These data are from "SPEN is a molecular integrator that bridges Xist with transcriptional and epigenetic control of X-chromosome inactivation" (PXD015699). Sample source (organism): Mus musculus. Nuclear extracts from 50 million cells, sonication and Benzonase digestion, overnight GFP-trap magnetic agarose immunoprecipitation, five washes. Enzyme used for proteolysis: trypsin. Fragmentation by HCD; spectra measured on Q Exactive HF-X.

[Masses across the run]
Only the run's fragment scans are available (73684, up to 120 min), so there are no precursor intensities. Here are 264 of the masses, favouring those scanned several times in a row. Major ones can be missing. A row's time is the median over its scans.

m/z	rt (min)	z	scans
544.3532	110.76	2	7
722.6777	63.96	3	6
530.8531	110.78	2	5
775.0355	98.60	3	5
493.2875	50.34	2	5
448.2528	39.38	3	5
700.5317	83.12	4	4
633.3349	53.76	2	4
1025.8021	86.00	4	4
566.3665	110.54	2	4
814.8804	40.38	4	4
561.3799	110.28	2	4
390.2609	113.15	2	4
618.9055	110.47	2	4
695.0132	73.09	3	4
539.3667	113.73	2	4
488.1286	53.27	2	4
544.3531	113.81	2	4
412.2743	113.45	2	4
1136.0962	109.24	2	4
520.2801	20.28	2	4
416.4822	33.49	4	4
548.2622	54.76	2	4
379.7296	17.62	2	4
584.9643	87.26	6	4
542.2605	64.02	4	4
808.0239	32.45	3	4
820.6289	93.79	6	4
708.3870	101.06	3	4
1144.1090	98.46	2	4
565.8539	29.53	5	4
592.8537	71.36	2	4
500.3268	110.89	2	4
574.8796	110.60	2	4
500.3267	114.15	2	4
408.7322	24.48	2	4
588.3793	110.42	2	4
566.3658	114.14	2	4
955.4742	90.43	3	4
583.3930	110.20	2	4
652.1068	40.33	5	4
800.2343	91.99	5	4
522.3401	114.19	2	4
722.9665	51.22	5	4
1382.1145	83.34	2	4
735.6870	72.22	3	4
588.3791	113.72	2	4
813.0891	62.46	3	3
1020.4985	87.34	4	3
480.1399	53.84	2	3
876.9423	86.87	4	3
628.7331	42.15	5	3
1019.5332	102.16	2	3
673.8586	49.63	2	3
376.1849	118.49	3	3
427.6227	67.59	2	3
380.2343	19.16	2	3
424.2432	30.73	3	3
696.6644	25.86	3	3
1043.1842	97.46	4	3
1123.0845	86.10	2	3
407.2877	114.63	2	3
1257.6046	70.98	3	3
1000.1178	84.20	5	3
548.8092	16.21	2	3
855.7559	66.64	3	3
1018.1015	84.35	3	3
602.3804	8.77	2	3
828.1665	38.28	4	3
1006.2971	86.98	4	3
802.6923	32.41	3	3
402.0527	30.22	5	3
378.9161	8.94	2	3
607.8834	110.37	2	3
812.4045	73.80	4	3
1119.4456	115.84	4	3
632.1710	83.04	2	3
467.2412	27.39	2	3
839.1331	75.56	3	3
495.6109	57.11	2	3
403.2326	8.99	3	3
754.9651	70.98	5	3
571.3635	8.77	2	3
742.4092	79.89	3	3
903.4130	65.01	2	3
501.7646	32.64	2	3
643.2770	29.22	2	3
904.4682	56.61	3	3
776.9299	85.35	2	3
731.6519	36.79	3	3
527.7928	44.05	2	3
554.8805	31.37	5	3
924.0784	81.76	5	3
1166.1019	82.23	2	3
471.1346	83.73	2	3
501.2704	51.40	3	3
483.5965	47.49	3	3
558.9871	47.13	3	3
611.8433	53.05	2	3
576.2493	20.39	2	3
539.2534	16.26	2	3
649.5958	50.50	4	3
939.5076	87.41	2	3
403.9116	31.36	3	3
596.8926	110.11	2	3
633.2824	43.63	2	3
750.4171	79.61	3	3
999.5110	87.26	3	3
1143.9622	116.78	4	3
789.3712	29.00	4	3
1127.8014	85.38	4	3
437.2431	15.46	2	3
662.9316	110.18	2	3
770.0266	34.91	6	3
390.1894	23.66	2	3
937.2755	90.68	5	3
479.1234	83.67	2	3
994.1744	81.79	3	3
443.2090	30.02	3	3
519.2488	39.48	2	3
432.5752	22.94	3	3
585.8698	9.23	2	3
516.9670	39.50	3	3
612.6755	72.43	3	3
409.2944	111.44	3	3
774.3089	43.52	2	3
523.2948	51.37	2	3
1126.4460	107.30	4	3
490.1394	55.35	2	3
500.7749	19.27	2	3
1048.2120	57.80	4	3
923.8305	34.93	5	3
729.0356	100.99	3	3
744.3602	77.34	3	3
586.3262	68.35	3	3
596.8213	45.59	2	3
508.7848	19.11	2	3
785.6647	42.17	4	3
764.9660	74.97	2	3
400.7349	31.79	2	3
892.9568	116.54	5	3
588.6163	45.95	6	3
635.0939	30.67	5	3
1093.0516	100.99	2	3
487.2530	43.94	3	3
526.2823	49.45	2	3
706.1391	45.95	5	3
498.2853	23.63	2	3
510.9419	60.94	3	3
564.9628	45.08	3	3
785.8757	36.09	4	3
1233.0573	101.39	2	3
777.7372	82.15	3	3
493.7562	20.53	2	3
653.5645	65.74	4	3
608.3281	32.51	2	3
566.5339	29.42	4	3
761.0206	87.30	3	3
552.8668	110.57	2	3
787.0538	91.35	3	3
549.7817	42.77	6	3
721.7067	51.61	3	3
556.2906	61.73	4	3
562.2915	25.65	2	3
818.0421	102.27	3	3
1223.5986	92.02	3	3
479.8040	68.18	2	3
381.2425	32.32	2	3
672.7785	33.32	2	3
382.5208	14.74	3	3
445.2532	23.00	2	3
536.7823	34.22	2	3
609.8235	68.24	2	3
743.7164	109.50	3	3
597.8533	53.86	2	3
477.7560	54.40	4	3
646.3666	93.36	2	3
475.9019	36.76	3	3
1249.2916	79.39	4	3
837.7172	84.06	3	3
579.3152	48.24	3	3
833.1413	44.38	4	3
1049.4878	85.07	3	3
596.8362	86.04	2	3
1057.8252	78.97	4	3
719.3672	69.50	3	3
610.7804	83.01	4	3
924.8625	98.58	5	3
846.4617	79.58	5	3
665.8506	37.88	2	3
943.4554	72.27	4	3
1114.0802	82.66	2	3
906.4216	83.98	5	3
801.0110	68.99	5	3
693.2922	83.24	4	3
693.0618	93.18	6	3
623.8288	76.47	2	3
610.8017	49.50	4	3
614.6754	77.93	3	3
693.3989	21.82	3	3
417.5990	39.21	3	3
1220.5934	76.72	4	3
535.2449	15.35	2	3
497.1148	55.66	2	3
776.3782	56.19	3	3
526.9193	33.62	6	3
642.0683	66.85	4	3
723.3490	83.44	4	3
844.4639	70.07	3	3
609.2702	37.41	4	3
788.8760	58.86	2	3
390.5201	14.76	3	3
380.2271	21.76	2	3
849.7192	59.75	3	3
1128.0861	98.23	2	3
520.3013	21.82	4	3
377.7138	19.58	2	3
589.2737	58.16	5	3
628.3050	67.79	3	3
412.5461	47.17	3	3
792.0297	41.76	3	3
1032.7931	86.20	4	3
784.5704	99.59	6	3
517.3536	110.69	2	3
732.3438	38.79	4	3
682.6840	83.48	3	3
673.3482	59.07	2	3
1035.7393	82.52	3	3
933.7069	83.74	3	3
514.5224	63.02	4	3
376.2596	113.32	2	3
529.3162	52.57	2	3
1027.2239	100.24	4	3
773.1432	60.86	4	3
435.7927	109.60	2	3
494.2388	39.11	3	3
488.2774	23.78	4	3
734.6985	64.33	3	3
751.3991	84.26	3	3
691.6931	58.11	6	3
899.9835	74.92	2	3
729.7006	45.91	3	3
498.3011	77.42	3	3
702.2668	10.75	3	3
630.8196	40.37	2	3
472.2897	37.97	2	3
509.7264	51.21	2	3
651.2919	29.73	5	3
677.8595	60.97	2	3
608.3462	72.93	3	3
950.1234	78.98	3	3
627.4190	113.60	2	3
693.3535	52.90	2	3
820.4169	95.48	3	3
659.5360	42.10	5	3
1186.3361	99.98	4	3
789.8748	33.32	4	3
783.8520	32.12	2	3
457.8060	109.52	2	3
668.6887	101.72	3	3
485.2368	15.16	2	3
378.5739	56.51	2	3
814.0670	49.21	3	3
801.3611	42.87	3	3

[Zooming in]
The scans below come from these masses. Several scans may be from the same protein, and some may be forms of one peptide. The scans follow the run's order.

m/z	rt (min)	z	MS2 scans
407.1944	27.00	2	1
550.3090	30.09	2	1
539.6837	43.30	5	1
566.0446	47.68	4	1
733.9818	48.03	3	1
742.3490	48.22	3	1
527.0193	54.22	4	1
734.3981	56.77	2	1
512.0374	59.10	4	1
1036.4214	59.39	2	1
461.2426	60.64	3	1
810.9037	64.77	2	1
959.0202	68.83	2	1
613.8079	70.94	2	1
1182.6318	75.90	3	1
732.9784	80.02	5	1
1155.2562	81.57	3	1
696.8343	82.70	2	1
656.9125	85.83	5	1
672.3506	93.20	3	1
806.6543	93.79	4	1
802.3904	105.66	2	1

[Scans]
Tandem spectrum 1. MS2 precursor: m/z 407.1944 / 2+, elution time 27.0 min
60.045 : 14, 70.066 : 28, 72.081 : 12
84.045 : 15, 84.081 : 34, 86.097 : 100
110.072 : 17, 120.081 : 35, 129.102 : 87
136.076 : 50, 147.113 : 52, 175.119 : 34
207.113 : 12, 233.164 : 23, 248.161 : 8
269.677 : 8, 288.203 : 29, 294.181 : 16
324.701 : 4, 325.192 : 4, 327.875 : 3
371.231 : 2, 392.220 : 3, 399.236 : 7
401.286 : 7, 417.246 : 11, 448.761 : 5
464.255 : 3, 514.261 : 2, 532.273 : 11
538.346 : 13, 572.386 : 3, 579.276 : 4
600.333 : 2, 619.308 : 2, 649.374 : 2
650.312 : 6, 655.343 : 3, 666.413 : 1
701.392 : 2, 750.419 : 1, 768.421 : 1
Assigned peaks: 147.113 -> y1 +K, 248.161 -> y2 +T, 464.255 -> y4 +CI, 579.276 -> y5 +D, 650.312 -> y6 +A, 129.102 -> y1-H2O, 207.113 -> a2, 84.081 -> imm. K-NH3, 86.097 -> imm. L/I, 136.076 -> imm. Y
Interpretation: YADCITK
Assignment confidence: very strong, 98%
Not ruled out: -
Protein: Sentrin-specific protease 1 (Senp1, P59110)

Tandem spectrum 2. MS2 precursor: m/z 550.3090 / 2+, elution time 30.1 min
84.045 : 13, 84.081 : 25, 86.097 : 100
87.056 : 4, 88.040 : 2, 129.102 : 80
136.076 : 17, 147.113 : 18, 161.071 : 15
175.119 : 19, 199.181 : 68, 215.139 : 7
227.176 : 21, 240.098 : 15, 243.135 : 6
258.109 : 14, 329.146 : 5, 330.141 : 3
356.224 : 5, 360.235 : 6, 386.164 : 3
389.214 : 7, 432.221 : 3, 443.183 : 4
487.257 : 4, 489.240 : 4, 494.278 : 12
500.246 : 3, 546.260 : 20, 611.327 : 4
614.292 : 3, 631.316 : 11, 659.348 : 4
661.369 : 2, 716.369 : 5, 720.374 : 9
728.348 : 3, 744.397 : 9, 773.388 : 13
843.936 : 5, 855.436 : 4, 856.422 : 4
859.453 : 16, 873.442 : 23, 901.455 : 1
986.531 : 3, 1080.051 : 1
Assigned peaks: 147.113 -> y1 +K, 389.214 -> y3 +NQ, 631.316 -> y5 +NQ, 744.397 -> y6 +I, 873.442 -> y7 +E, 986.531 -> y8 +I, 227.176 -> b2 +II, 129.102 -> y1-H2O, 500.246 -> y4-NH3, 614.292 -> y5-NH3, 855.436 -> y7-H2O, 856.422 -> y7-NH3, 199.181 -> a2, 215.139 -> int. IE-CO, 243.135 -> int. IE, 84.045 -> imm. E-H2O, 84.081 -> imm. K-NH3, 86.097 -> imm. L/I, 87.056 -> imm. N
Interpretation: IIEINQNQK
Assignment confidence: very strong, 99%
Not ruled out: -
Protein: Transcription intermediary factor 1-alpha (Trim24, Q64127)

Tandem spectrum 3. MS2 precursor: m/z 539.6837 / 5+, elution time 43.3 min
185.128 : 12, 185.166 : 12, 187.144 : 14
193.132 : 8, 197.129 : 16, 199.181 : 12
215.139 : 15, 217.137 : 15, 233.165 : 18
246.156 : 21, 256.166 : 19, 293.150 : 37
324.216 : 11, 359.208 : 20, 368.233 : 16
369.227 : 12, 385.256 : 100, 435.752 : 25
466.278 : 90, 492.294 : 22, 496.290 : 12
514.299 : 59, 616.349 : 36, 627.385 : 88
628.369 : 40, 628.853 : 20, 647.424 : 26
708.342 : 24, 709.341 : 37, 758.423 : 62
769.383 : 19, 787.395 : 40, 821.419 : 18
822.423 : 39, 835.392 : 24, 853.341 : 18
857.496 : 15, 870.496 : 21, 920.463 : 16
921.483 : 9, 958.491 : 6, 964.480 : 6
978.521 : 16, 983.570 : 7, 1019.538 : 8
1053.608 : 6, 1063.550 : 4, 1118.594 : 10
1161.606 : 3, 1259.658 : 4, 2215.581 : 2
Assigned peaks: 385.256 -> y3 +PIR, 193.132 -> y3 2+, 514.299 -> y4 +E, 627.385 -> y5 +L, 758.423 -> y6 +M, 857.496 -> y7 +V, 1053.608 -> y9 +PV, 368.233 -> y3-NH3, 496.290 -> y4-H2O, 466.278 -> int. THKV
Interpretation: GSSGSSSKPAGADSTHKVPVVMLEPIR
Assignment confidence: weak, 60%
Not ruled out: -
Protein: Transcription intermediary factor 1-alpha (Trim24, Q64127), if the peptide is right

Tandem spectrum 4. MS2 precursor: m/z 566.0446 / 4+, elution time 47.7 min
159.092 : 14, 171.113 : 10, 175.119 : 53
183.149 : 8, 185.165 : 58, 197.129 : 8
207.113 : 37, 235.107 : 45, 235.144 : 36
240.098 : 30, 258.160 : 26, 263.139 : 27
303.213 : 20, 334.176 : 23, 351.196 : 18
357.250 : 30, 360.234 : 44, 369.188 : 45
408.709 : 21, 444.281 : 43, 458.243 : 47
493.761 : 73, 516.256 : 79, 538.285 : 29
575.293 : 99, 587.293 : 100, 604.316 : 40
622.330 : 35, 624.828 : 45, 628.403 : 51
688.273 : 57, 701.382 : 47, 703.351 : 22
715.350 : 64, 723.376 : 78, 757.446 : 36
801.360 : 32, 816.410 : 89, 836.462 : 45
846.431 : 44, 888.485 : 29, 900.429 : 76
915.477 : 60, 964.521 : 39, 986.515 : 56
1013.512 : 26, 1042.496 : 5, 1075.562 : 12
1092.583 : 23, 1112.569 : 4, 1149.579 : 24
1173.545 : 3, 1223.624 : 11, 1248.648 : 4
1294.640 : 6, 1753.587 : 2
Assigned peaks: 175.119 -> y1 +R, 303.213 -> y2 +K, 701.382 -> y5 +FNH, 351.196 -> y5 2+, 816.410 -> y6 +D, 408.709 -> y6 2+, 915.477 -> y7 +V, 458.243 -> y7 2+, 986.515 -> y8 +A, 493.761 -> y8 2+, 1149.579 -> y9 +Y, 575.293 -> y9 2+, 1248.648 -> y10 +V, 624.828 -> y10 2+, 900.429 -> b8, 1013.512 -> b9 +I, 723.376 -> b13 2+, 185.165 -> a2, 171.113 -> int. AV, 207.113 -> int. YA-CO, 235.107 -> int. YA, 235.144 -> int. VY-CO, 263.139 -> int. VY, 334.176 -> int. VYA
Interpretation: IVKDGEEEIVYAVDFNHKR
Assignment confidence: very strong, 99%
Not ruled out: -
Protein: Cleavage and polyadenylation specificity factor subunit 2 (Cpsf2, O35218)
Apparently also in the isolation window: RPDFAQQQAMQQLTFDGKR (4+), giving 360.234 -> y3, 369.188 -> b3, 516.256 -> b4, 587.293 -> b5, 622.330 -> y5, 715.350 -> b6, 836.462 -> y7, 964.521 -> y8, 1092.583 -> y9, 1173.545 -> b10, 1223.624 -> y10

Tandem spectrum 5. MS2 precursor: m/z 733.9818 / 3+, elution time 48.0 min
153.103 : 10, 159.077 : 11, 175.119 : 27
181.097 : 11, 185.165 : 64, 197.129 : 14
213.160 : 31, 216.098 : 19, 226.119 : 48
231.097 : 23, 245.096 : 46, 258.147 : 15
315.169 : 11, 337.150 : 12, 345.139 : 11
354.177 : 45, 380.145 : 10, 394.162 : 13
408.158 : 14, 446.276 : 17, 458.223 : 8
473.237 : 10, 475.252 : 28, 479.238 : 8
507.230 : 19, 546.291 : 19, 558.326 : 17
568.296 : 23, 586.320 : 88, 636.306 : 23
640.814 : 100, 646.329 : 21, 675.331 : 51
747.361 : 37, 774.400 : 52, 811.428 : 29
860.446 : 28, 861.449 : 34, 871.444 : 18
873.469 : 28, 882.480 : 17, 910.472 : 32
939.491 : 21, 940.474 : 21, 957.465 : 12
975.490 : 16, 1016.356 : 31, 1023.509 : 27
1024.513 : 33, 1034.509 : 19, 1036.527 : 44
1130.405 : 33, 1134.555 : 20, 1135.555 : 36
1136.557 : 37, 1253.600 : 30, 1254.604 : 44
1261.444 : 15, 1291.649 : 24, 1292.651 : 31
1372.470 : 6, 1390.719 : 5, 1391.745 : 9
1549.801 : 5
Assigned peaks: 1016.356 -> y10, 1130.405 -> y11 +N, 1261.444 -> y12 +M, 473.237 -> b4, 586.320 -> b5 +I, 811.428 -> b7 +PQ, 939.491 -> b8 +Q, 1372.470 -> y13-NH3, 558.326 -> a5
Interpretation: KSQEIPQQMNGS[Dehydrated]DCGM[Oxidation]FACK
Assignment confidence: very weak, 20%
Not ruled out: KSQEIPQQMNGSD[Dehydrated]CGM[Oxidation]FACK (very weak, 15%)
Positional isomers that this scan does not fully resolve.
Protein: Sentrin-specific protease 1 (Senp1, P59110), if the peptide is right

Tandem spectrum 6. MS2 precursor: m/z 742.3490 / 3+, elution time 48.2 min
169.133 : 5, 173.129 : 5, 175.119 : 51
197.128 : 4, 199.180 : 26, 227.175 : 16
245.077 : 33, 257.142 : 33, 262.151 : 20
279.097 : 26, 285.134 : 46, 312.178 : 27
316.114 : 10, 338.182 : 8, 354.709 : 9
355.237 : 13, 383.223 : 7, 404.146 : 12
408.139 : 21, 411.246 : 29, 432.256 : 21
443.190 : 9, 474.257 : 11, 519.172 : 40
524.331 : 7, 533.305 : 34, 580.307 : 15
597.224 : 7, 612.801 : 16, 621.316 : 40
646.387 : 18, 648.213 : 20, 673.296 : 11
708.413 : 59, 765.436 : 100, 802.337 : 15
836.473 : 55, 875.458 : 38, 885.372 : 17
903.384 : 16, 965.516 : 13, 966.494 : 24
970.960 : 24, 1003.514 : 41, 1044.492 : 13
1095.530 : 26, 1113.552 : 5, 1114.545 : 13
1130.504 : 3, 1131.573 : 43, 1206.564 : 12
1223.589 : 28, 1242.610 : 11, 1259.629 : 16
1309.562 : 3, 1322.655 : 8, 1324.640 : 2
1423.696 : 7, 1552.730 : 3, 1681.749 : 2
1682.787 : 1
Assigned peaks: 175.119 -> y1 +R, 338.182 -> y2 +Y, 580.307 -> y4 +EI, 354.709 -> y5 2+ +K, 966.494 -> y7 +EE, 1095.530 -> y8 +E, 1223.589 -> y9 +Q, 1322.655 -> y10 +V, 1423.696 -> y11 +T, 1552.730 -> y12 +E, 970.960 -> y16 2+, 1044.492 -> y17 2+ +F, 285.134 -> b2 +HF, 673.296 -> b6, 802.337 -> b7 +E, 903.384 -> b8 +T, 1130.504 -> b10 +VQ, 1206.564 -> y9-NH3, 885.372 -> b8-H2O, 443.190 -> b8-H2O 2+, 257.142 -> a2
Interpretation: HFSTAEETVQEEEKEIYR
Assignment confidence: very strong, 99%
Not ruled out: -
Protein: Sentrin-specific protease 1 (Senp1, P59110)

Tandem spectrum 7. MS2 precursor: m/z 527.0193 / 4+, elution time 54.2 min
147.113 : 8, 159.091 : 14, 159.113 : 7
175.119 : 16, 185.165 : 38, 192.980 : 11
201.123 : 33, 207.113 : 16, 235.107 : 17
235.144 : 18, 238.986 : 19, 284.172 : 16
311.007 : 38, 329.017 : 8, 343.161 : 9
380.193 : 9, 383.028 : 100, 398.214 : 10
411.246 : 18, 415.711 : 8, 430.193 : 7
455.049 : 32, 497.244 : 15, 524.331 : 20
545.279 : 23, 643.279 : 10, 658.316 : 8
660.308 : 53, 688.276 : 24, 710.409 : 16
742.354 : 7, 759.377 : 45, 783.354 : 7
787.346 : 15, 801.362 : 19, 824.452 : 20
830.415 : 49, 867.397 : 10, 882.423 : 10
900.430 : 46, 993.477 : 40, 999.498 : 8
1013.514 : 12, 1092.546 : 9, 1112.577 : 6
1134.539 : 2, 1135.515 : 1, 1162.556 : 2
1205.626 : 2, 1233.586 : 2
Against scan 4, the neutral mass is about 156.10 Da lighter. Shared peaks include that scan's b8 and b9. Moved by the same mass, divided by the ion's charge: that scan's y2 to 147.113 (y1 here), y5 to 545.279 (y4 here), y6 to 660.308 (y5 here), y7 to 759.377 (y6 here), y7 2+ to 380.193 (y6 2+ here).
Assigned peaks: 147.113 -> y1 +K, 284.172 -> y2 +H, 398.214 -> y3 +N, 545.279 -> y4 +F, 660.308 -> y5 +D, 759.377 -> y6 +V, 380.193 -> y6 2+, 830.415 -> y7 +A, 415.711 -> y7 2+, 993.477 -> y8 +Y, 497.244 -> y8 2+, 1092.546 -> y9 +V, 1205.626 -> y10 +I, 900.430 -> b8, 1013.514 -> b9 +I, 1112.577 -> b10 +V, 643.279 -> y5-NH3, 742.354 -> y6-NH3, 882.423 -> b8-H2O, 185.165 -> a2, 207.113 -> int. YA-CO, 235.107 -> int. YA, 430.193 -> int. KDGE
Interpretation: IVKDGEEEIVYAVDFNHK
Assignment confidence: very strong, 99%
Not ruled out: -
Protein: Cleavage and polyadenylation specificity factor subunit 2 (Cpsf2, O35218)

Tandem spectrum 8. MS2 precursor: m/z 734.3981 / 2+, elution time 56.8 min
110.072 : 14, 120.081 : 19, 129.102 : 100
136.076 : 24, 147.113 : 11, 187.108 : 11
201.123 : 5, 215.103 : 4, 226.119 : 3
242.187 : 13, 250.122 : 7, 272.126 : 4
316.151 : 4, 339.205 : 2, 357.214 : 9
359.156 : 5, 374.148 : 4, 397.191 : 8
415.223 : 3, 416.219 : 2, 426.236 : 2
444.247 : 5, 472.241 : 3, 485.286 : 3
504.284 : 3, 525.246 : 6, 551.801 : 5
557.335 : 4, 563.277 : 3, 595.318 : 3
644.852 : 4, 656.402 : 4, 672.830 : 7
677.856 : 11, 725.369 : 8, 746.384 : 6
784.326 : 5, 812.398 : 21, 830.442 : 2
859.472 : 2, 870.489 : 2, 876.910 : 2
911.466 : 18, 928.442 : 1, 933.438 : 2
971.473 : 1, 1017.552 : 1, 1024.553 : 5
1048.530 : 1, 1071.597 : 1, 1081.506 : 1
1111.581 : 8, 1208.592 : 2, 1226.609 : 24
Assigned peaks: 147.113 -> y1 +K, 250.122 -> y2 +C, 397.191 -> y3 +F, 525.246 -> y4 +Q, 725.369 -> y6 +SL, 812.398 -> y7 +S, 911.466 -> y8 +V, 1024.553 -> y9 +L, 1111.581 -> y10 +S, 1226.609 -> y11 +D, 677.856 -> y12 2+ +K, 242.187 -> b2 +LK, 357.214 -> b3 +D, 444.247 -> b4 +S, 557.335 -> b5 +L, 656.402 -> b6 +V, 1071.597 -> b10, 129.102 -> y1-H2O, 1208.592 -> y11-H2O, 339.205 -> b3-H2O, 426.236 -> b4-H2O, 187.108 -> int. VS, 201.123 -> int. SL, 316.151 -> int. DSL, 120.081 -> imm. F
Interpretation: LKDSLVSSLQFCK
Assignment confidence: very strong, 99%
Not ruled out: -
Protein: Cleavage and polyadenylation specificity factor subunit 2 (Cpsf2, O35218)

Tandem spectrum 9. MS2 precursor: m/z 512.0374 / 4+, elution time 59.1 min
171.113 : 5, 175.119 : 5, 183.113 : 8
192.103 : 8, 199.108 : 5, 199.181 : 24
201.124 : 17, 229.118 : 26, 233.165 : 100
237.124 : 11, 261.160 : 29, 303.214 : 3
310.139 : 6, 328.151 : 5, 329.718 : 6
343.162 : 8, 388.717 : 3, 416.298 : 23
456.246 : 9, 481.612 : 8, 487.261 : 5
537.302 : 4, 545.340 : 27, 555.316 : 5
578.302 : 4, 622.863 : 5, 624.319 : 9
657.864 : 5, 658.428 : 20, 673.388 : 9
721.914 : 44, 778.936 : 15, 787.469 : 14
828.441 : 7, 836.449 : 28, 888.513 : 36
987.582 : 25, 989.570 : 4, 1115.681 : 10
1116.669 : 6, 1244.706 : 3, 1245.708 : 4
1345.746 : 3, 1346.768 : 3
Assigned peaks: 303.214 -> y2 +RK, 416.298 -> y3 +L, 545.340 -> y4 +E, 658.428 -> y5 +I, 329.718 -> y5 2+, 787.469 -> y6 +E, 888.513 -> y7 +T, 987.582 -> y8 +V, 1115.681 -> y9 +K, 622.863 -> y10 2+ +E, 673.388 -> y11 2+ +T, 721.914 -> y12 2+ +P, 481.612 -> y12 3+, 778.936 -> y13 2+ +N, 836.449 -> y14 2+ +D, 261.160 -> b2 +FL, 233.165 -> a2, 171.113 -> int. PT-CO, 183.113 -> int. VT-H2O, 199.108 -> int. PT, 201.124 -> int. VT, 229.118 -> int. ID, 310.139 -> int. PTE-H2O, 328.151 -> int. PTE, 343.162 -> int. IDN, 456.246 -> int. LIDN, 555.316 -> int. PTEKV
Interpretation: FLIDNPTEKVTEIELRK
Assignment confidence: very strong, 99%
Not ruled out: -
Protein: Cleavage and polyadenylation specificity factor subunit 2 (Cpsf2, O35218)

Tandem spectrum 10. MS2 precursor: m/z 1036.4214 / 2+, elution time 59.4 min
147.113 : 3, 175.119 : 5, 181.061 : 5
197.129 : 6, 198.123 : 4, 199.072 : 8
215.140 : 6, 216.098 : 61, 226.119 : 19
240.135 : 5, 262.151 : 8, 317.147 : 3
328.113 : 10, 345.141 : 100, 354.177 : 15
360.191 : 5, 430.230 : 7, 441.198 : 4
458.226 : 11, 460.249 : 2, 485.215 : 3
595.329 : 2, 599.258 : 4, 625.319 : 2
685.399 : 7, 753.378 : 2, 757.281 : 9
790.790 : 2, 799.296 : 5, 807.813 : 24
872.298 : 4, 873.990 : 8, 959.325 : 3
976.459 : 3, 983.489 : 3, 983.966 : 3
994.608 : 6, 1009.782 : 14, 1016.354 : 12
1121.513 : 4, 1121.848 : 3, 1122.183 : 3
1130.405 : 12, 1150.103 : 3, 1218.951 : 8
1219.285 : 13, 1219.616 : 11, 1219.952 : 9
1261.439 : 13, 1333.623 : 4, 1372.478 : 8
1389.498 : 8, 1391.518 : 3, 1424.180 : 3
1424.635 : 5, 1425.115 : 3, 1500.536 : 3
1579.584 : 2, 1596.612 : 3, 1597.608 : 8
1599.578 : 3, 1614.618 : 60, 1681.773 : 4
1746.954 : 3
Assigned peaks: 147.113 -> y1 +K, 872.298 -> y8, 1016.354 -> y10 +GS, 1130.405 -> y11 +N, 1261.439 -> y12 +M, 1389.498 -> y13 +Q, 1614.618 -> y15 +PQ, 807.813 -> y15 2+, 216.098 -> b2 +SQ, 345.141 -> b3 +E, 458.226 -> b4 +I, 1372.478 -> y13-NH3, 1500.536 -> y14-NH3, 1596.612 -> y15-H2O, 1597.608 -> y15-NH3, 799.296 -> y15-NH3 2+, 199.072 -> b2-NH3, 328.113 -> b3-NH3, 441.198 -> b4-NH3, 317.147 -> a3, 430.230 -> a4, 198.123 -> int. PQ-CO, 226.119 -> int. PQ, 354.177 -> int. PQQ, 485.215 -> int. PQQM, 599.258 -> int. PQQMN
Interpretation: SQEIPQQMNGSD[Dehydrated]CGM[Oxidation]FACK
Assignment confidence: very weak, 35%
Not ruled out: SQEIPQQMNGS[Dehydrated]DCGM[Oxidation]FACK (very weak, 5%)
Positional isomers that this scan does not fully resolve.
Protein: Sentrin-specific protease 1 (Senp1, P59110), if the peptide is right

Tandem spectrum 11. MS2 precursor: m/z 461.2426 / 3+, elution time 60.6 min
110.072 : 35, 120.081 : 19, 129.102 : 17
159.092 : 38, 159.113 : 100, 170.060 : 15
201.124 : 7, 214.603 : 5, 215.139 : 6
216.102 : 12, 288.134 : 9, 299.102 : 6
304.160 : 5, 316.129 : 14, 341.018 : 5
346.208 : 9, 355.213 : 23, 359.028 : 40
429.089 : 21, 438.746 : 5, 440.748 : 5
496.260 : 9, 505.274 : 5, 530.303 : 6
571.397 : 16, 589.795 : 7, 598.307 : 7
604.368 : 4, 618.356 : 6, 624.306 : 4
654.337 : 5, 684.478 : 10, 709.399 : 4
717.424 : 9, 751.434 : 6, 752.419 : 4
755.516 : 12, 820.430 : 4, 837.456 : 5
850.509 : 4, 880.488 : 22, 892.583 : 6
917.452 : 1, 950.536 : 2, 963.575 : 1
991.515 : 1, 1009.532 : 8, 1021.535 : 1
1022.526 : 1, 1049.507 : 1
Assigned peaks: 618.356 -> y5, 717.424 -> y6 +V, 880.488 -> y7 +Y, 440.748 -> y7 2+, 1009.532 -> y8 +E, 505.274 -> y8 2+, 598.307 -> y9 2+ +W, 129.102 -> y1-H2O, 991.515 -> y8-H2O, 496.260 -> y8-H2O 2+, 589.795 -> y9-NH3 2+, 159.113 -> a2, 159.092 -> imm. W
Interpretation: SVWEYVDRLSK
Assignment confidence: very strong, 99%
Not ruled out: -
Protein: Myotubularin-related protein 5 (Sbf1, Q6ZPE2)

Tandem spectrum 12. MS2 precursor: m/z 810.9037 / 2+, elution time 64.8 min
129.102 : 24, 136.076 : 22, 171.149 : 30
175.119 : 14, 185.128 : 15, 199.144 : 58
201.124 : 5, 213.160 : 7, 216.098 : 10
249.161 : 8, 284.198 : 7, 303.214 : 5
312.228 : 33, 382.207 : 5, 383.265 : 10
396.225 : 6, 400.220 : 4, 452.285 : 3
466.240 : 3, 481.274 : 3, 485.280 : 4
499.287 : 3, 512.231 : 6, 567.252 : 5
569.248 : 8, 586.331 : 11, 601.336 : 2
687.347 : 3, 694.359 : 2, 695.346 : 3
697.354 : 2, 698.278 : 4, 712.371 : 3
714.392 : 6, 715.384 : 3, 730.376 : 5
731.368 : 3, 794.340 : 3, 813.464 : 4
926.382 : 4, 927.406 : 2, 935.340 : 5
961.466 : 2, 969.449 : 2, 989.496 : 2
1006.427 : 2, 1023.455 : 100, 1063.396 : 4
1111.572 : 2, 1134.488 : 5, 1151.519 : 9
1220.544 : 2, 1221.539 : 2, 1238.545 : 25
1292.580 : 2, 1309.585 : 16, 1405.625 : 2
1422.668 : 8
Assigned peaks: 175.119 -> y1 +R, 466.240 -> y4 +GFS, 569.248 -> y5 +C, 1023.455 -> y9, 512.231 -> y9 2+, 1151.519 -> y10 +Q, 1238.545 -> y11 +S, 1309.585 -> y12 +A, 1422.668 -> y13 +L, 199.144 -> b2 +VV, 312.228 -> b3 +L, 383.265 -> b4 +A, 1006.427 -> y9-NH3, 1134.488 -> y10-NH3, 567.252 -> y10-H2O 2+, 1220.544 -> y11-H2O, 452.285 -> b5-H2O, 171.149 -> a2, 185.128 -> int. LA, 213.160 -> int. VL, 216.098 -> int. SQ, 284.198 -> int. VLA, 400.220 -> int. LASQ, 1221.539 -> y11-H2O iso1
Interpretation: VVLASQPDLECGFSR
Assignment confidence: very strong, 99%
Not ruled out: -
Protein: Cleavage and polyadenylation specificity factor subunit 2 (Cpsf2, O35218)

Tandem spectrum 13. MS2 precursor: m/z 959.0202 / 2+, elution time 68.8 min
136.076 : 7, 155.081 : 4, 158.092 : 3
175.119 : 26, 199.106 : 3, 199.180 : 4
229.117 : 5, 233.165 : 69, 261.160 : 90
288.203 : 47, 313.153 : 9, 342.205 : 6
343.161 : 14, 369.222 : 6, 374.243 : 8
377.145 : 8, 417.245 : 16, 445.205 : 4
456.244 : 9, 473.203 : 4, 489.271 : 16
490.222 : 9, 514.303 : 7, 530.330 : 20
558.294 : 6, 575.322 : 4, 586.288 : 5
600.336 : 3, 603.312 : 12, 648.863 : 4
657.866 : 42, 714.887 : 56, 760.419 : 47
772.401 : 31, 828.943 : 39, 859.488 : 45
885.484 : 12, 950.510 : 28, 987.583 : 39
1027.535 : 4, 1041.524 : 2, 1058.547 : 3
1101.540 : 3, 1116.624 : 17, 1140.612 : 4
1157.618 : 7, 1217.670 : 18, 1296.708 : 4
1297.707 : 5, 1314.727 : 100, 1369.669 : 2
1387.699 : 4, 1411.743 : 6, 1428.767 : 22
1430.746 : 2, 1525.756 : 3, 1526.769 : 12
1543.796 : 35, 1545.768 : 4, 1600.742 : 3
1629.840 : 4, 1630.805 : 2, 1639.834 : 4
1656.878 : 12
Compared with scan 9, this peptide measures about 128.09 Da lighter. The peaks in common include scan 9's b2. Moved by the same mass: that scan's y2 to 175.119 (y1 here), y3 to 288.203 (y2 here), y4 to 417.245 (y3 here), y5 to 530.330 (y4 here), y7 to 760.419 (y6 here).
Assigned peaks: 175.119 -> y1 +R, 288.203 -> y2 +L, 417.245 -> y3 +E, 530.330 -> y4 +I, 760.419 -> y6 +TE, 859.488 -> y7 +V, 987.583 -> y8 +K, 1116.624 -> y9 +E, 1217.670 -> y10 +T, 1314.727 -> y11 +P, 657.866 -> y11 2+, 1428.767 -> y12 +N, 714.887 -> y12 2+, 1543.796 -> y13 +D, 772.401 -> y13 2+, 1656.878 -> y14 +I, 828.943 -> y14 2+, 885.484 -> y15 2+ +L, 261.160 -> b2 +FL, 374.243 -> b3 +I, 489.271 -> b4 +D, 603.312 -> b5 +N, 1058.547 -> b9, 1157.618 -> b10 +V, 1387.699 -> b12 +TE, 1629.840 -> b14 +IE, 158.092 -> y1-NH3, 600.336 -> y10-H2O 2+, 1296.708 -> y11-H2O, 1297.707 -> y11-NH3, 648.863 -> y11-H2O 2+, 1411.743 -> y12-NH3, 1526.769 -> y13-NH3, 586.288 -> b5-NH3, 1041.524 -> b9-NH3, 233.165 -> a2, 575.322 -> a5, 950.510 -> precursor-NH3 2+, 199.106 -> int. PT, 229.117 -> int. ID, 313.153 -> int. NPT, 342.205 -> int. LID, 343.161 -> int. IDN, 456.244 -> int. LIDN
Interpretation: FLIDNPTEKVTEIELR
Assignment confidence: very strong, 99%
Not ruled out: -
Protein: Cleavage and polyadenylation specificity factor subunit 2 (Cpsf2, O35218)

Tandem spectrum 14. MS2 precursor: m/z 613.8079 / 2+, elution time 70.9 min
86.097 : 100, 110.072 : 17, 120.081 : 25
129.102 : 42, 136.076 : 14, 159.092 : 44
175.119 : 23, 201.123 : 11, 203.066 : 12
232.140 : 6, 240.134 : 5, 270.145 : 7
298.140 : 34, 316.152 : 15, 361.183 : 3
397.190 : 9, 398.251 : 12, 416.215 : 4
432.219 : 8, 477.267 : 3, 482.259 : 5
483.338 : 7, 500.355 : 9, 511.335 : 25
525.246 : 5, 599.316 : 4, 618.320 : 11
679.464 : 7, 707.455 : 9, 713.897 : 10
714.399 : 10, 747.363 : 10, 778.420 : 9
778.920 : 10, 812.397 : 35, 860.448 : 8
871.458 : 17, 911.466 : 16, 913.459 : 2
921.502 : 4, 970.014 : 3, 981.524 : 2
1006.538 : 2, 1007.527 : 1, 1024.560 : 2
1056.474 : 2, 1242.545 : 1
Relative to scan 8, the neutral mass is about 241.18 Da lighter. Recurring here: that scan's y3, y4, y7 and y8. Moved by the same mass: scan 8's b4 to 203.066 (b2 here), b5 to 316.152 (b3 here).
Assigned peaks: 397.190 -> y3 +FCK, 525.246 -> y4 +Q, 812.397 -> y7 +SSL, 911.466 -> y8 +V, 203.066 -> b2 +DS, 316.152 -> b3 +L, 129.102 -> y1-H2O, 1006.538 -> y9-H2O, 1007.527 -> y9-NH3, 298.140 -> b3-H2O, 201.123 -> int. SL, 416.215 -> int. SSLQ, 86.097 -> imm. L/I, 120.081 -> imm. F
Interpretation: DSLVSSLQFCK
Assignment confidence: very strong, 99%
Not ruled out: -
Protein: Cleavage and polyadenylation specificity factor subunit 2 (Cpsf2, O35218)

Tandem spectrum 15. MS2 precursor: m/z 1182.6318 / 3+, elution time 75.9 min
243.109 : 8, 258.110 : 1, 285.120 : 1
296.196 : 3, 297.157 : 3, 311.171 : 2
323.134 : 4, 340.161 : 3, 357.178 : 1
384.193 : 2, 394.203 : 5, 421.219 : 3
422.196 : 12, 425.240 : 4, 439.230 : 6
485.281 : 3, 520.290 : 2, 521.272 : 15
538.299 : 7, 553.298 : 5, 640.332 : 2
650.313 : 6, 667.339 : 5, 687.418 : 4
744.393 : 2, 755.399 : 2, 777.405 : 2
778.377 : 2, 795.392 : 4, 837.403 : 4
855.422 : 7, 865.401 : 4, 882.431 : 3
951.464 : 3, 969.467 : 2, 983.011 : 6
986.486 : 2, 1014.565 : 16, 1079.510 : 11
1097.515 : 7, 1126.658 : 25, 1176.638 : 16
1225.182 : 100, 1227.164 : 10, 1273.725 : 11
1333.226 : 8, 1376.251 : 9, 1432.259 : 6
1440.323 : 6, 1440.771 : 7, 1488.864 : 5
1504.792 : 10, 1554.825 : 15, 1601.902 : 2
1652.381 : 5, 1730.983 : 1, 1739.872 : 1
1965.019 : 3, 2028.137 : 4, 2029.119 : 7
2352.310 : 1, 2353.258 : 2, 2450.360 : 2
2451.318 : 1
Assigned peaks: 687.418 -> y6, 1126.658 -> y10, 1273.725 -> y11 +F, 1488.864 -> y13 +SK, 2028.137 -> y18, 1014.565 -> y18 2+, 2352.310 -> y22, 1176.638 -> y22 2+, 1225.182 -> y23 2+ +P, 1376.251 -> y26 2+ +SSQ, 1504.792 -> y28 2+ +EQ, 1652.381 -> y31 2+ +PVV, 243.109 -> b2 +QN, 340.161 -> b3 +P, 439.230 -> b4 +V, 538.299 -> b5 +V, 667.339 -> b6 +E, 795.392 -> b7 +Q, 882.431 -> b8 +S, 969.467 -> b9 +S, 1097.515 -> b10 +Q, 323.134 -> b3-NH3, 421.219 -> b4-H2O, 422.196 -> b4-NH3, 520.290 -> b5-H2O, 521.272 -> b5-NH3, 650.313 -> b6-NH3, 778.377 -> b7-NH3, 865.401 -> b8-NH3, 951.464 -> b9-H2O, 1079.510 -> b10-H2O, 258.110 -> int. EQ, 296.196 -> int. PVV, 311.171 -> int. NPV, 357.178 -> int. VEQ, 425.240 -> int. PVVE, 553.298 -> int. PVVEQ, 640.332 -> int. PVVEQS
Interpretation: QNPVVEQSSQPPGGLPSNQLSKFPTQISLAQLR
Assignment confidence: strong, 90%
Not ruled out: -
Protein: Transcription intermediary factor 1-alpha (Trim24, Q64127)

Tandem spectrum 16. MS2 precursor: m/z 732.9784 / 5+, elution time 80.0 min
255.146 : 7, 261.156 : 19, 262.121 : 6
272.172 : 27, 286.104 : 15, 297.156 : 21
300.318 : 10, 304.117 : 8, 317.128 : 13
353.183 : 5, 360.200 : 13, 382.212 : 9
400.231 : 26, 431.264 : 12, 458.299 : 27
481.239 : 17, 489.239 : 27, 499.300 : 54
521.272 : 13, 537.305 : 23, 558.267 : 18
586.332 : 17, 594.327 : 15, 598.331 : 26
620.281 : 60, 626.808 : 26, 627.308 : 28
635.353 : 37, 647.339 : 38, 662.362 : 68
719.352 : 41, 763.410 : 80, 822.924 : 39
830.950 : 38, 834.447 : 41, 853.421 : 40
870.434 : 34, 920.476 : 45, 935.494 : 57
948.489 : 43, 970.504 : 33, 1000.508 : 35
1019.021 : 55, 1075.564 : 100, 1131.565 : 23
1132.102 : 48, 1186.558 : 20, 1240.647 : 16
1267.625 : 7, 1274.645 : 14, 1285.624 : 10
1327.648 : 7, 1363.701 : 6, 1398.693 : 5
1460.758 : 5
Assigned peaks: 272.172 -> y2 +PR, 400.231 -> y3 +Q, 499.300 -> y4 +V, 662.362 -> y5 +Y, 834.447 -> y7 +AT, 948.489 -> y8 +N, 382.212 -> b6 2+, 255.146 -> b6 3+, 626.808 -> b11 2+, 870.434 -> b15 2+, 1019.021 -> b18 2+ +PSL, 1075.564 -> b19 2+ +L, 1132.102 -> b20 2+ +I, 1000.508 -> b27 3+, 1274.645 -> b23-H2O 2+, 262.121 -> int. FN, 627.308 -> b11 2+ iso1
Interpretation: REIHLNGCSLEMLSRPSLLITDSFNATYVQPR
Assignment confidence: strong, 90%
Not ruled out: -
Protein: Cleavage and polyadenylation specificity factor subunit 2 (Cpsf2, O35218)

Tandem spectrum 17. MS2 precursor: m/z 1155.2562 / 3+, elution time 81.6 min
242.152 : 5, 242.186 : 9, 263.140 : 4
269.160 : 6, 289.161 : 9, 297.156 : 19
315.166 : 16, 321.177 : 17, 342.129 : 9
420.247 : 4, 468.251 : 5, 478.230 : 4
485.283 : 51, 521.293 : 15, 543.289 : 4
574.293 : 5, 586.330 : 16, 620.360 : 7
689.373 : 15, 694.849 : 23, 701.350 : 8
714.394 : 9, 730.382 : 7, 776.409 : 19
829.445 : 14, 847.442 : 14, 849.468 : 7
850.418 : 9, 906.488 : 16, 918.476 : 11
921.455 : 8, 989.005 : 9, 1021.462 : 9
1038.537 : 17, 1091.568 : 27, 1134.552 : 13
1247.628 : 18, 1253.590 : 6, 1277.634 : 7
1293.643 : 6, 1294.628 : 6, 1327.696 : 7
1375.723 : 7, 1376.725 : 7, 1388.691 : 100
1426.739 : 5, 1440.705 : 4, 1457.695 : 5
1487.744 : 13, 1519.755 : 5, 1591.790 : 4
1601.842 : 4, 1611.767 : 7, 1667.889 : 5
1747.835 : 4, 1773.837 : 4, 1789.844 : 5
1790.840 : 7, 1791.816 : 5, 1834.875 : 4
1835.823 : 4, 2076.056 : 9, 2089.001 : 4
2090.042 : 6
Assigned peaks: 850.418 -> y7, 921.455 -> y8 +A, 1388.691 -> y12, 694.849 -> y12 2+, 1487.744 -> y13 +V, 2089.001 -> y18, 1611.767 -> y27 2+, 242.186 -> b2 +IK, 543.289 -> b4 +WD, 1021.462 -> b8, 1134.552 -> b9 +I, 1247.628 -> b10 +I, 1375.723 -> b11 +K, 1601.842 -> b13 +PE, 989.005 -> b16 2+ +DFL, 2076.056 -> b17 +V, 1038.537 -> b17 2+, 263.140 -> b4-H2O 2+, 342.129 -> int. PED, 701.350 -> int. PEDFLV, 1376.725 -> b11 iso1
Interpretation: IKWDEYGEIIKPEDFLVPELQATEEEKSK
Assignment confidence: strong, 90%
Not ruled out: -
Protein: Cleavage and polyadenylation specificity factor subunit 2 (Cpsf2, O35218)

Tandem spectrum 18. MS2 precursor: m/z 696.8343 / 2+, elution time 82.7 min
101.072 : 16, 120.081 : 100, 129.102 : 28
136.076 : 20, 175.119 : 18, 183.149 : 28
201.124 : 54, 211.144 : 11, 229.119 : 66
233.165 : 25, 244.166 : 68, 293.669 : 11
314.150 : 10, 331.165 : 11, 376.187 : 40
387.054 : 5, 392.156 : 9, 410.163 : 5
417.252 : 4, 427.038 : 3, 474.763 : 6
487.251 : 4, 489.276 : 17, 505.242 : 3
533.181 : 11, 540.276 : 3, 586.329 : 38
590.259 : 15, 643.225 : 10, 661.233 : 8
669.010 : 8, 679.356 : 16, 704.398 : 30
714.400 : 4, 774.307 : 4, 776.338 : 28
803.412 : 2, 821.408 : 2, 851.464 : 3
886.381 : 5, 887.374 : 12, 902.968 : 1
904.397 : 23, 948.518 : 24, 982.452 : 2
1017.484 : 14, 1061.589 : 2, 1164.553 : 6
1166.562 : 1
Assigned peaks: 244.166 -> y2 +PK, 487.251 -> y4 +QD, 590.259 -> y5 +C, 776.338 -> y6 +W, 904.397 -> y7 +Q, 1017.484 -> y8 +I, 1164.553 -> y9 +F, 229.119 -> b2 +DL, 376.187 -> b3 +F, 489.276 -> b4 +I, 803.412 -> b6 +QW, 129.102 -> y1-H2O, 886.381 -> y7-H2O, 887.374 -> y7-NH3, 201.124 -> a2, 533.181 -> int. WCQD, 101.072 -> imm. Q, 120.081 -> imm. F
Interpretation: DLFIQWCQDPK
Assignment confidence: very strong, 99%
Not ruled out: -
Protein: Cleavage and polyadenylation specificity factor subunit 2 (Cpsf2, O35218)

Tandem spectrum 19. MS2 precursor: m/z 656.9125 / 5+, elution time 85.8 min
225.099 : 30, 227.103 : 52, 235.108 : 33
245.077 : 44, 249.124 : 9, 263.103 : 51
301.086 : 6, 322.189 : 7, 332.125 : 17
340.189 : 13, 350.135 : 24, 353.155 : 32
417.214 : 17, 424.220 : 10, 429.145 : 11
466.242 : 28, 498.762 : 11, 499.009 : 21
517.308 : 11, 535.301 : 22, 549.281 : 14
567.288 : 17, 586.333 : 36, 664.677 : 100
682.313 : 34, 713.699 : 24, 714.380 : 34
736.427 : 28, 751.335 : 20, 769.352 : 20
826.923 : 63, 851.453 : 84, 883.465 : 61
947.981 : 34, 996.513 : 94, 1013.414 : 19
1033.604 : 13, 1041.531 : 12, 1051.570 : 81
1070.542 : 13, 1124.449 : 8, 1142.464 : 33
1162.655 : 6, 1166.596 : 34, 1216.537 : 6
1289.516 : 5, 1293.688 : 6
Assigned peaks: 322.189 -> y2 +FR, 535.301 -> y4 +NV, 1033.604 -> y8, 517.308 -> y8 2+, 1162.655 -> y9 +E, 1293.688 -> y10 +M, 826.923 -> y13 2+ +TEE, 883.465 -> y14 2+ +I, 947.981 -> y15 2+ +E, 996.513 -> y16 2+ +P, 664.677 -> y16 3+, 713.699 -> y17 3+ +F, 225.099 -> b2 +SH, 353.155 -> b3 +Q, 466.242 -> b4 +L, 567.288 -> b5 +T, 682.313 -> b6 +D, 769.352 -> b7 +S, 1013.414 -> b9 +ED, 1142.464 -> b10 +E, 1289.516 -> b11 +F, 1124.449 -> b19 2+, 549.281 -> b5-H2O, 751.335 -> b7-H2O, 227.103 -> int. PE, 245.077 -> int. ED, 340.189 -> int. PEI
Interpretation: SHQLTDSEDEFPEITEEMEKEIKNVFR
Assignment confidence: very strong, 99%
Not ruled out: -
Protein: Sentrin-specific protease 1 (Senp1, P59110)

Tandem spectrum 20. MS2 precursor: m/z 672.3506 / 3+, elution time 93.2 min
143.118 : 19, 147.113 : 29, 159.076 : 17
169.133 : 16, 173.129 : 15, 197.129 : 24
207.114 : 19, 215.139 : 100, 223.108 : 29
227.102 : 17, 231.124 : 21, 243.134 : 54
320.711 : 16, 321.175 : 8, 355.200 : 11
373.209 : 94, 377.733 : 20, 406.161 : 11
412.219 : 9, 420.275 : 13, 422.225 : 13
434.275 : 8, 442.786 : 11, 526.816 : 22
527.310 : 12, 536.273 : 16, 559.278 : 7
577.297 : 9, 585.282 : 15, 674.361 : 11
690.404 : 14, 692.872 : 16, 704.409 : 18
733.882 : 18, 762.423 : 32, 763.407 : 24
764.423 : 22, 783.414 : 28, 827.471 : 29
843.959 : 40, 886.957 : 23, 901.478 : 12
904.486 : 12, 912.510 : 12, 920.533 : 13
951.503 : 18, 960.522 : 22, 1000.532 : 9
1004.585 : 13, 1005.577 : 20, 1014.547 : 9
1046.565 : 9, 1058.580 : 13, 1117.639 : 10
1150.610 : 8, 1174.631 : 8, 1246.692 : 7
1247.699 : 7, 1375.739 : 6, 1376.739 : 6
Assigned peaks: 147.113 -> y1 +K, 373.209 -> y3 +PE, 536.273 -> y4 +Y, 763.407 -> y6 +NL, 1004.585 -> y8 +LK, 1117.639 -> y9 +L, 1246.692 -> y10 +E, 1375.739 -> y11 +E, 886.957 -> y14 2+ +SYF, 243.134 -> b2 +LE, 355.200 -> y3-H2O, 215.139 -> a2, 406.161 -> int. FEE, 1247.699 -> y10 iso1, 1376.739 -> y11 iso1
Interpretation: LESYFEELLKNLYPEK
Assignment confidence: very strong, 99%
Not ruled out: -
Protein: Transcription intermediary factor 1-alpha (Trim24, Q64127)

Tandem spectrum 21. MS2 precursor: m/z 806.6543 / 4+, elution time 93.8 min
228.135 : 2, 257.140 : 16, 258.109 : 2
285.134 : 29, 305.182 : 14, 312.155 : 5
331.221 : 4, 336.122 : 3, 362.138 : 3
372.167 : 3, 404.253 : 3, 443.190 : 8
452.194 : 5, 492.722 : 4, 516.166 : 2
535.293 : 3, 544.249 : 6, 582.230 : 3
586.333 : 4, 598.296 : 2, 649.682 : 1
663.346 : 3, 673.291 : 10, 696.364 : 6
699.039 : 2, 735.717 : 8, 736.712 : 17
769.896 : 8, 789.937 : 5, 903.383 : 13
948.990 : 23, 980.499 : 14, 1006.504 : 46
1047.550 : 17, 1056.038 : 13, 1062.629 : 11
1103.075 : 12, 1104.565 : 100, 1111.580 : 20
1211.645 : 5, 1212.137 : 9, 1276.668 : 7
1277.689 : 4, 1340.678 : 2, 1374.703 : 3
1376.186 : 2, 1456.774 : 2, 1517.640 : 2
Against scan 6, this peptide measures about 998.56 Da heavier. Recurring here: scan 6's b2, b6 and b8.
Assigned peaks: 305.182 -> y3 +TGK, 404.253 -> y4 +V, 535.293 -> y5 +M, 663.346 -> y6 +Q, 789.937 -> y13 2+, 1047.550 -> y17 2+, 1111.580 -> y18 2+ +Q, 1211.645 -> y20 2+ +TV, 1340.678 -> y22 2+ +EE, 1376.186 -> y23 2+ +A, 980.499 -> y25 3+ +ST, 285.134 -> b2 +HF, 372.167 -> b3 +S, 544.249 -> b5 +TA, 673.291 -> b6 +E, 903.383 -> b8 +ET, 452.194 -> b8 2+, 1517.640 -> b13, 1103.075 -> y18-NH3 2+, 443.190 -> b8-H2O 2+, 492.722 -> b9-H2O 2+, 257.140 -> a2, 228.135 -> int. VQ, 258.109 -> int. QE, 1212.137 -> y20 2+ iso1
Interpretation: HFSTAEETVQEEEKEIYRQLLQMVTGK
Assignment confidence: very strong, 99%
Not ruled out: -
Protein: Sentrin-specific protease 1 (Senp1, P59110)

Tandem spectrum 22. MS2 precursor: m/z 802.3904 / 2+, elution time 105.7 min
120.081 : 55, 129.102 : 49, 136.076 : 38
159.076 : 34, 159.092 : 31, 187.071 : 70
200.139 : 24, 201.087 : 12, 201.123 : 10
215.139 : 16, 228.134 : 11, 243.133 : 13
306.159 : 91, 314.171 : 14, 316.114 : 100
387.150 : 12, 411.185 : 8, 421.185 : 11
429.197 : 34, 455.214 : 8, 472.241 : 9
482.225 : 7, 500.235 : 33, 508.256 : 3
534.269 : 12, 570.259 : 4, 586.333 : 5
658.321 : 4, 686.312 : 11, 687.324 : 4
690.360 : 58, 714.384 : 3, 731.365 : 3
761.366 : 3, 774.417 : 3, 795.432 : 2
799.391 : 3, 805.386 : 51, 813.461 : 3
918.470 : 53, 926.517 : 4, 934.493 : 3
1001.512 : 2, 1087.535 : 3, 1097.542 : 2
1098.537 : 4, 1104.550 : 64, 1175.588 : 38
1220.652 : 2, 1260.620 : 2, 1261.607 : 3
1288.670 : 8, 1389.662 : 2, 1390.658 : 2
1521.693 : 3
Assigned peaks: 306.159 -> y2 +MR, 421.185 -> y3 +D, 534.269 -> y4 +L, 690.360 -> y6 +GV, 805.386 -> y7 +D, 918.470 -> y8 +I, 1104.550 -> y9 +W, 1175.588 -> y10 +A, 1288.670 -> y11 +L, 187.071 -> b2 +DA, 316.114 -> b3 +E, 429.197 -> b4 +L, 500.235 -> b5 +A, 686.312 -> b6 +W, 799.391 -> b7 +I, 411.185 -> b4-H2O, 482.225 -> b5-H2O, 159.076 -> a2, 472.241 -> a5, 658.321 -> a6, 201.087 -> int. AE, 215.139 -> int. EL-CO, 243.133 -> int. EL, 314.171 -> int. AEL, 159.092 -> imm. W
Interpretation: DAELAWIDGVLDMR
Assignment confidence: very strong, 99%
Not ruled out: -
Protein: Cleavage and polyadenylation specificity factor subunit 2 (Cpsf2, O35218)

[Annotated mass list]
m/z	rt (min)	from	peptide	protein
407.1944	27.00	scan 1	YADCITK	Senp1
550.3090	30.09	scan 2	IIEINQNQK	Trim24
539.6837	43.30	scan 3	GSSGSSSKPAGADSTHKVPVVMLEPIR (uncertain)	Trim24, if the peptide is right
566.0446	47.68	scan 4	IVKDGEEEIVYAVDFNHKR	Cpsf2
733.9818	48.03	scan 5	KSQEIPQQMNGS[Dehydrated]DCGM[Oxidation]FACK (only a guess)	Senp1, if the peptide is right
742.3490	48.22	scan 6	HFSTAEETVQEEEKEIYR	Senp1
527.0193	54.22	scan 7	IVKDGEEEIVYAVDFNHK	Cpsf2
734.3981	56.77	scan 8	LKDSLVSSLQFCK	Cpsf2
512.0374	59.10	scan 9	FLIDNPTEKVTEIELRK	Cpsf2
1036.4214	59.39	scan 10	SQEIPQQMNGSD[Dehydrated]CGM[Oxidation]FACK (only a guess)	Senp1, if the peptide is right
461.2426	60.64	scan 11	SVWEYVDRLSK	Sbf1
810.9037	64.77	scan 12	VVLASQPDLECGFSR	Cpsf2
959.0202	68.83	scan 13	FLIDNPTEKVTEIELR	Cpsf2
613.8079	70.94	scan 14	DSLVSSLQFCK	Cpsf2
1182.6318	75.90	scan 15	QNPVVEQSSQPPGGLPSNQLSKFPTQISLAQLR	Trim24
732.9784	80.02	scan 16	REIHLNGCSLEMLSRPSLLITDSFNATYVQPR	Cpsf2
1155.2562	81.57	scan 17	IKWDEYGEIIKPEDFLVPELQATEEEKSK	Cpsf2
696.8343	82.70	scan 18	DLFIQWCQDPK	Cpsf2
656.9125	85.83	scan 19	SHQLTDSEDEFPEITEEMEKEIKNVFR	Senp1
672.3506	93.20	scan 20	LESYFEELLKNLYPEK	Trim24
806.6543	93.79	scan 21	HFSTAEETVQEEEKEIYRQLLQMVTGK	Senp1
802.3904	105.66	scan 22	DAELAWIDGVLDMR	Cpsf2

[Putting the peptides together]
- Scans 1, 6, 19 and 21: 4 peptides of Sentrin-specific protease 1 (Senp1, P59110). These scans cover residues 178-204, 406-432 and 606-612 of its 640 residues. Scans 5 and 10 may belong here too.
- Scans 2, 15 and 20: 3 peptides of Transcription intermediary factor 1-alpha (Trim24, Q64127). These scans cover residues 295-303, 437-469 and 994-1009 of its 1051 residues. Scan 3 may belong here too.
- Scans 4, 7, 8, 9, 12, 13, 14, 16, 17, 18 and 22: 11 peptides of Cleavage and polyadenylation specificity factor subunit 2 (Cpsf2, O35218). These scans cover residues 162-211, 325-350, 367-383, 471-499, 610-622 and 625-638 of its 782 residues.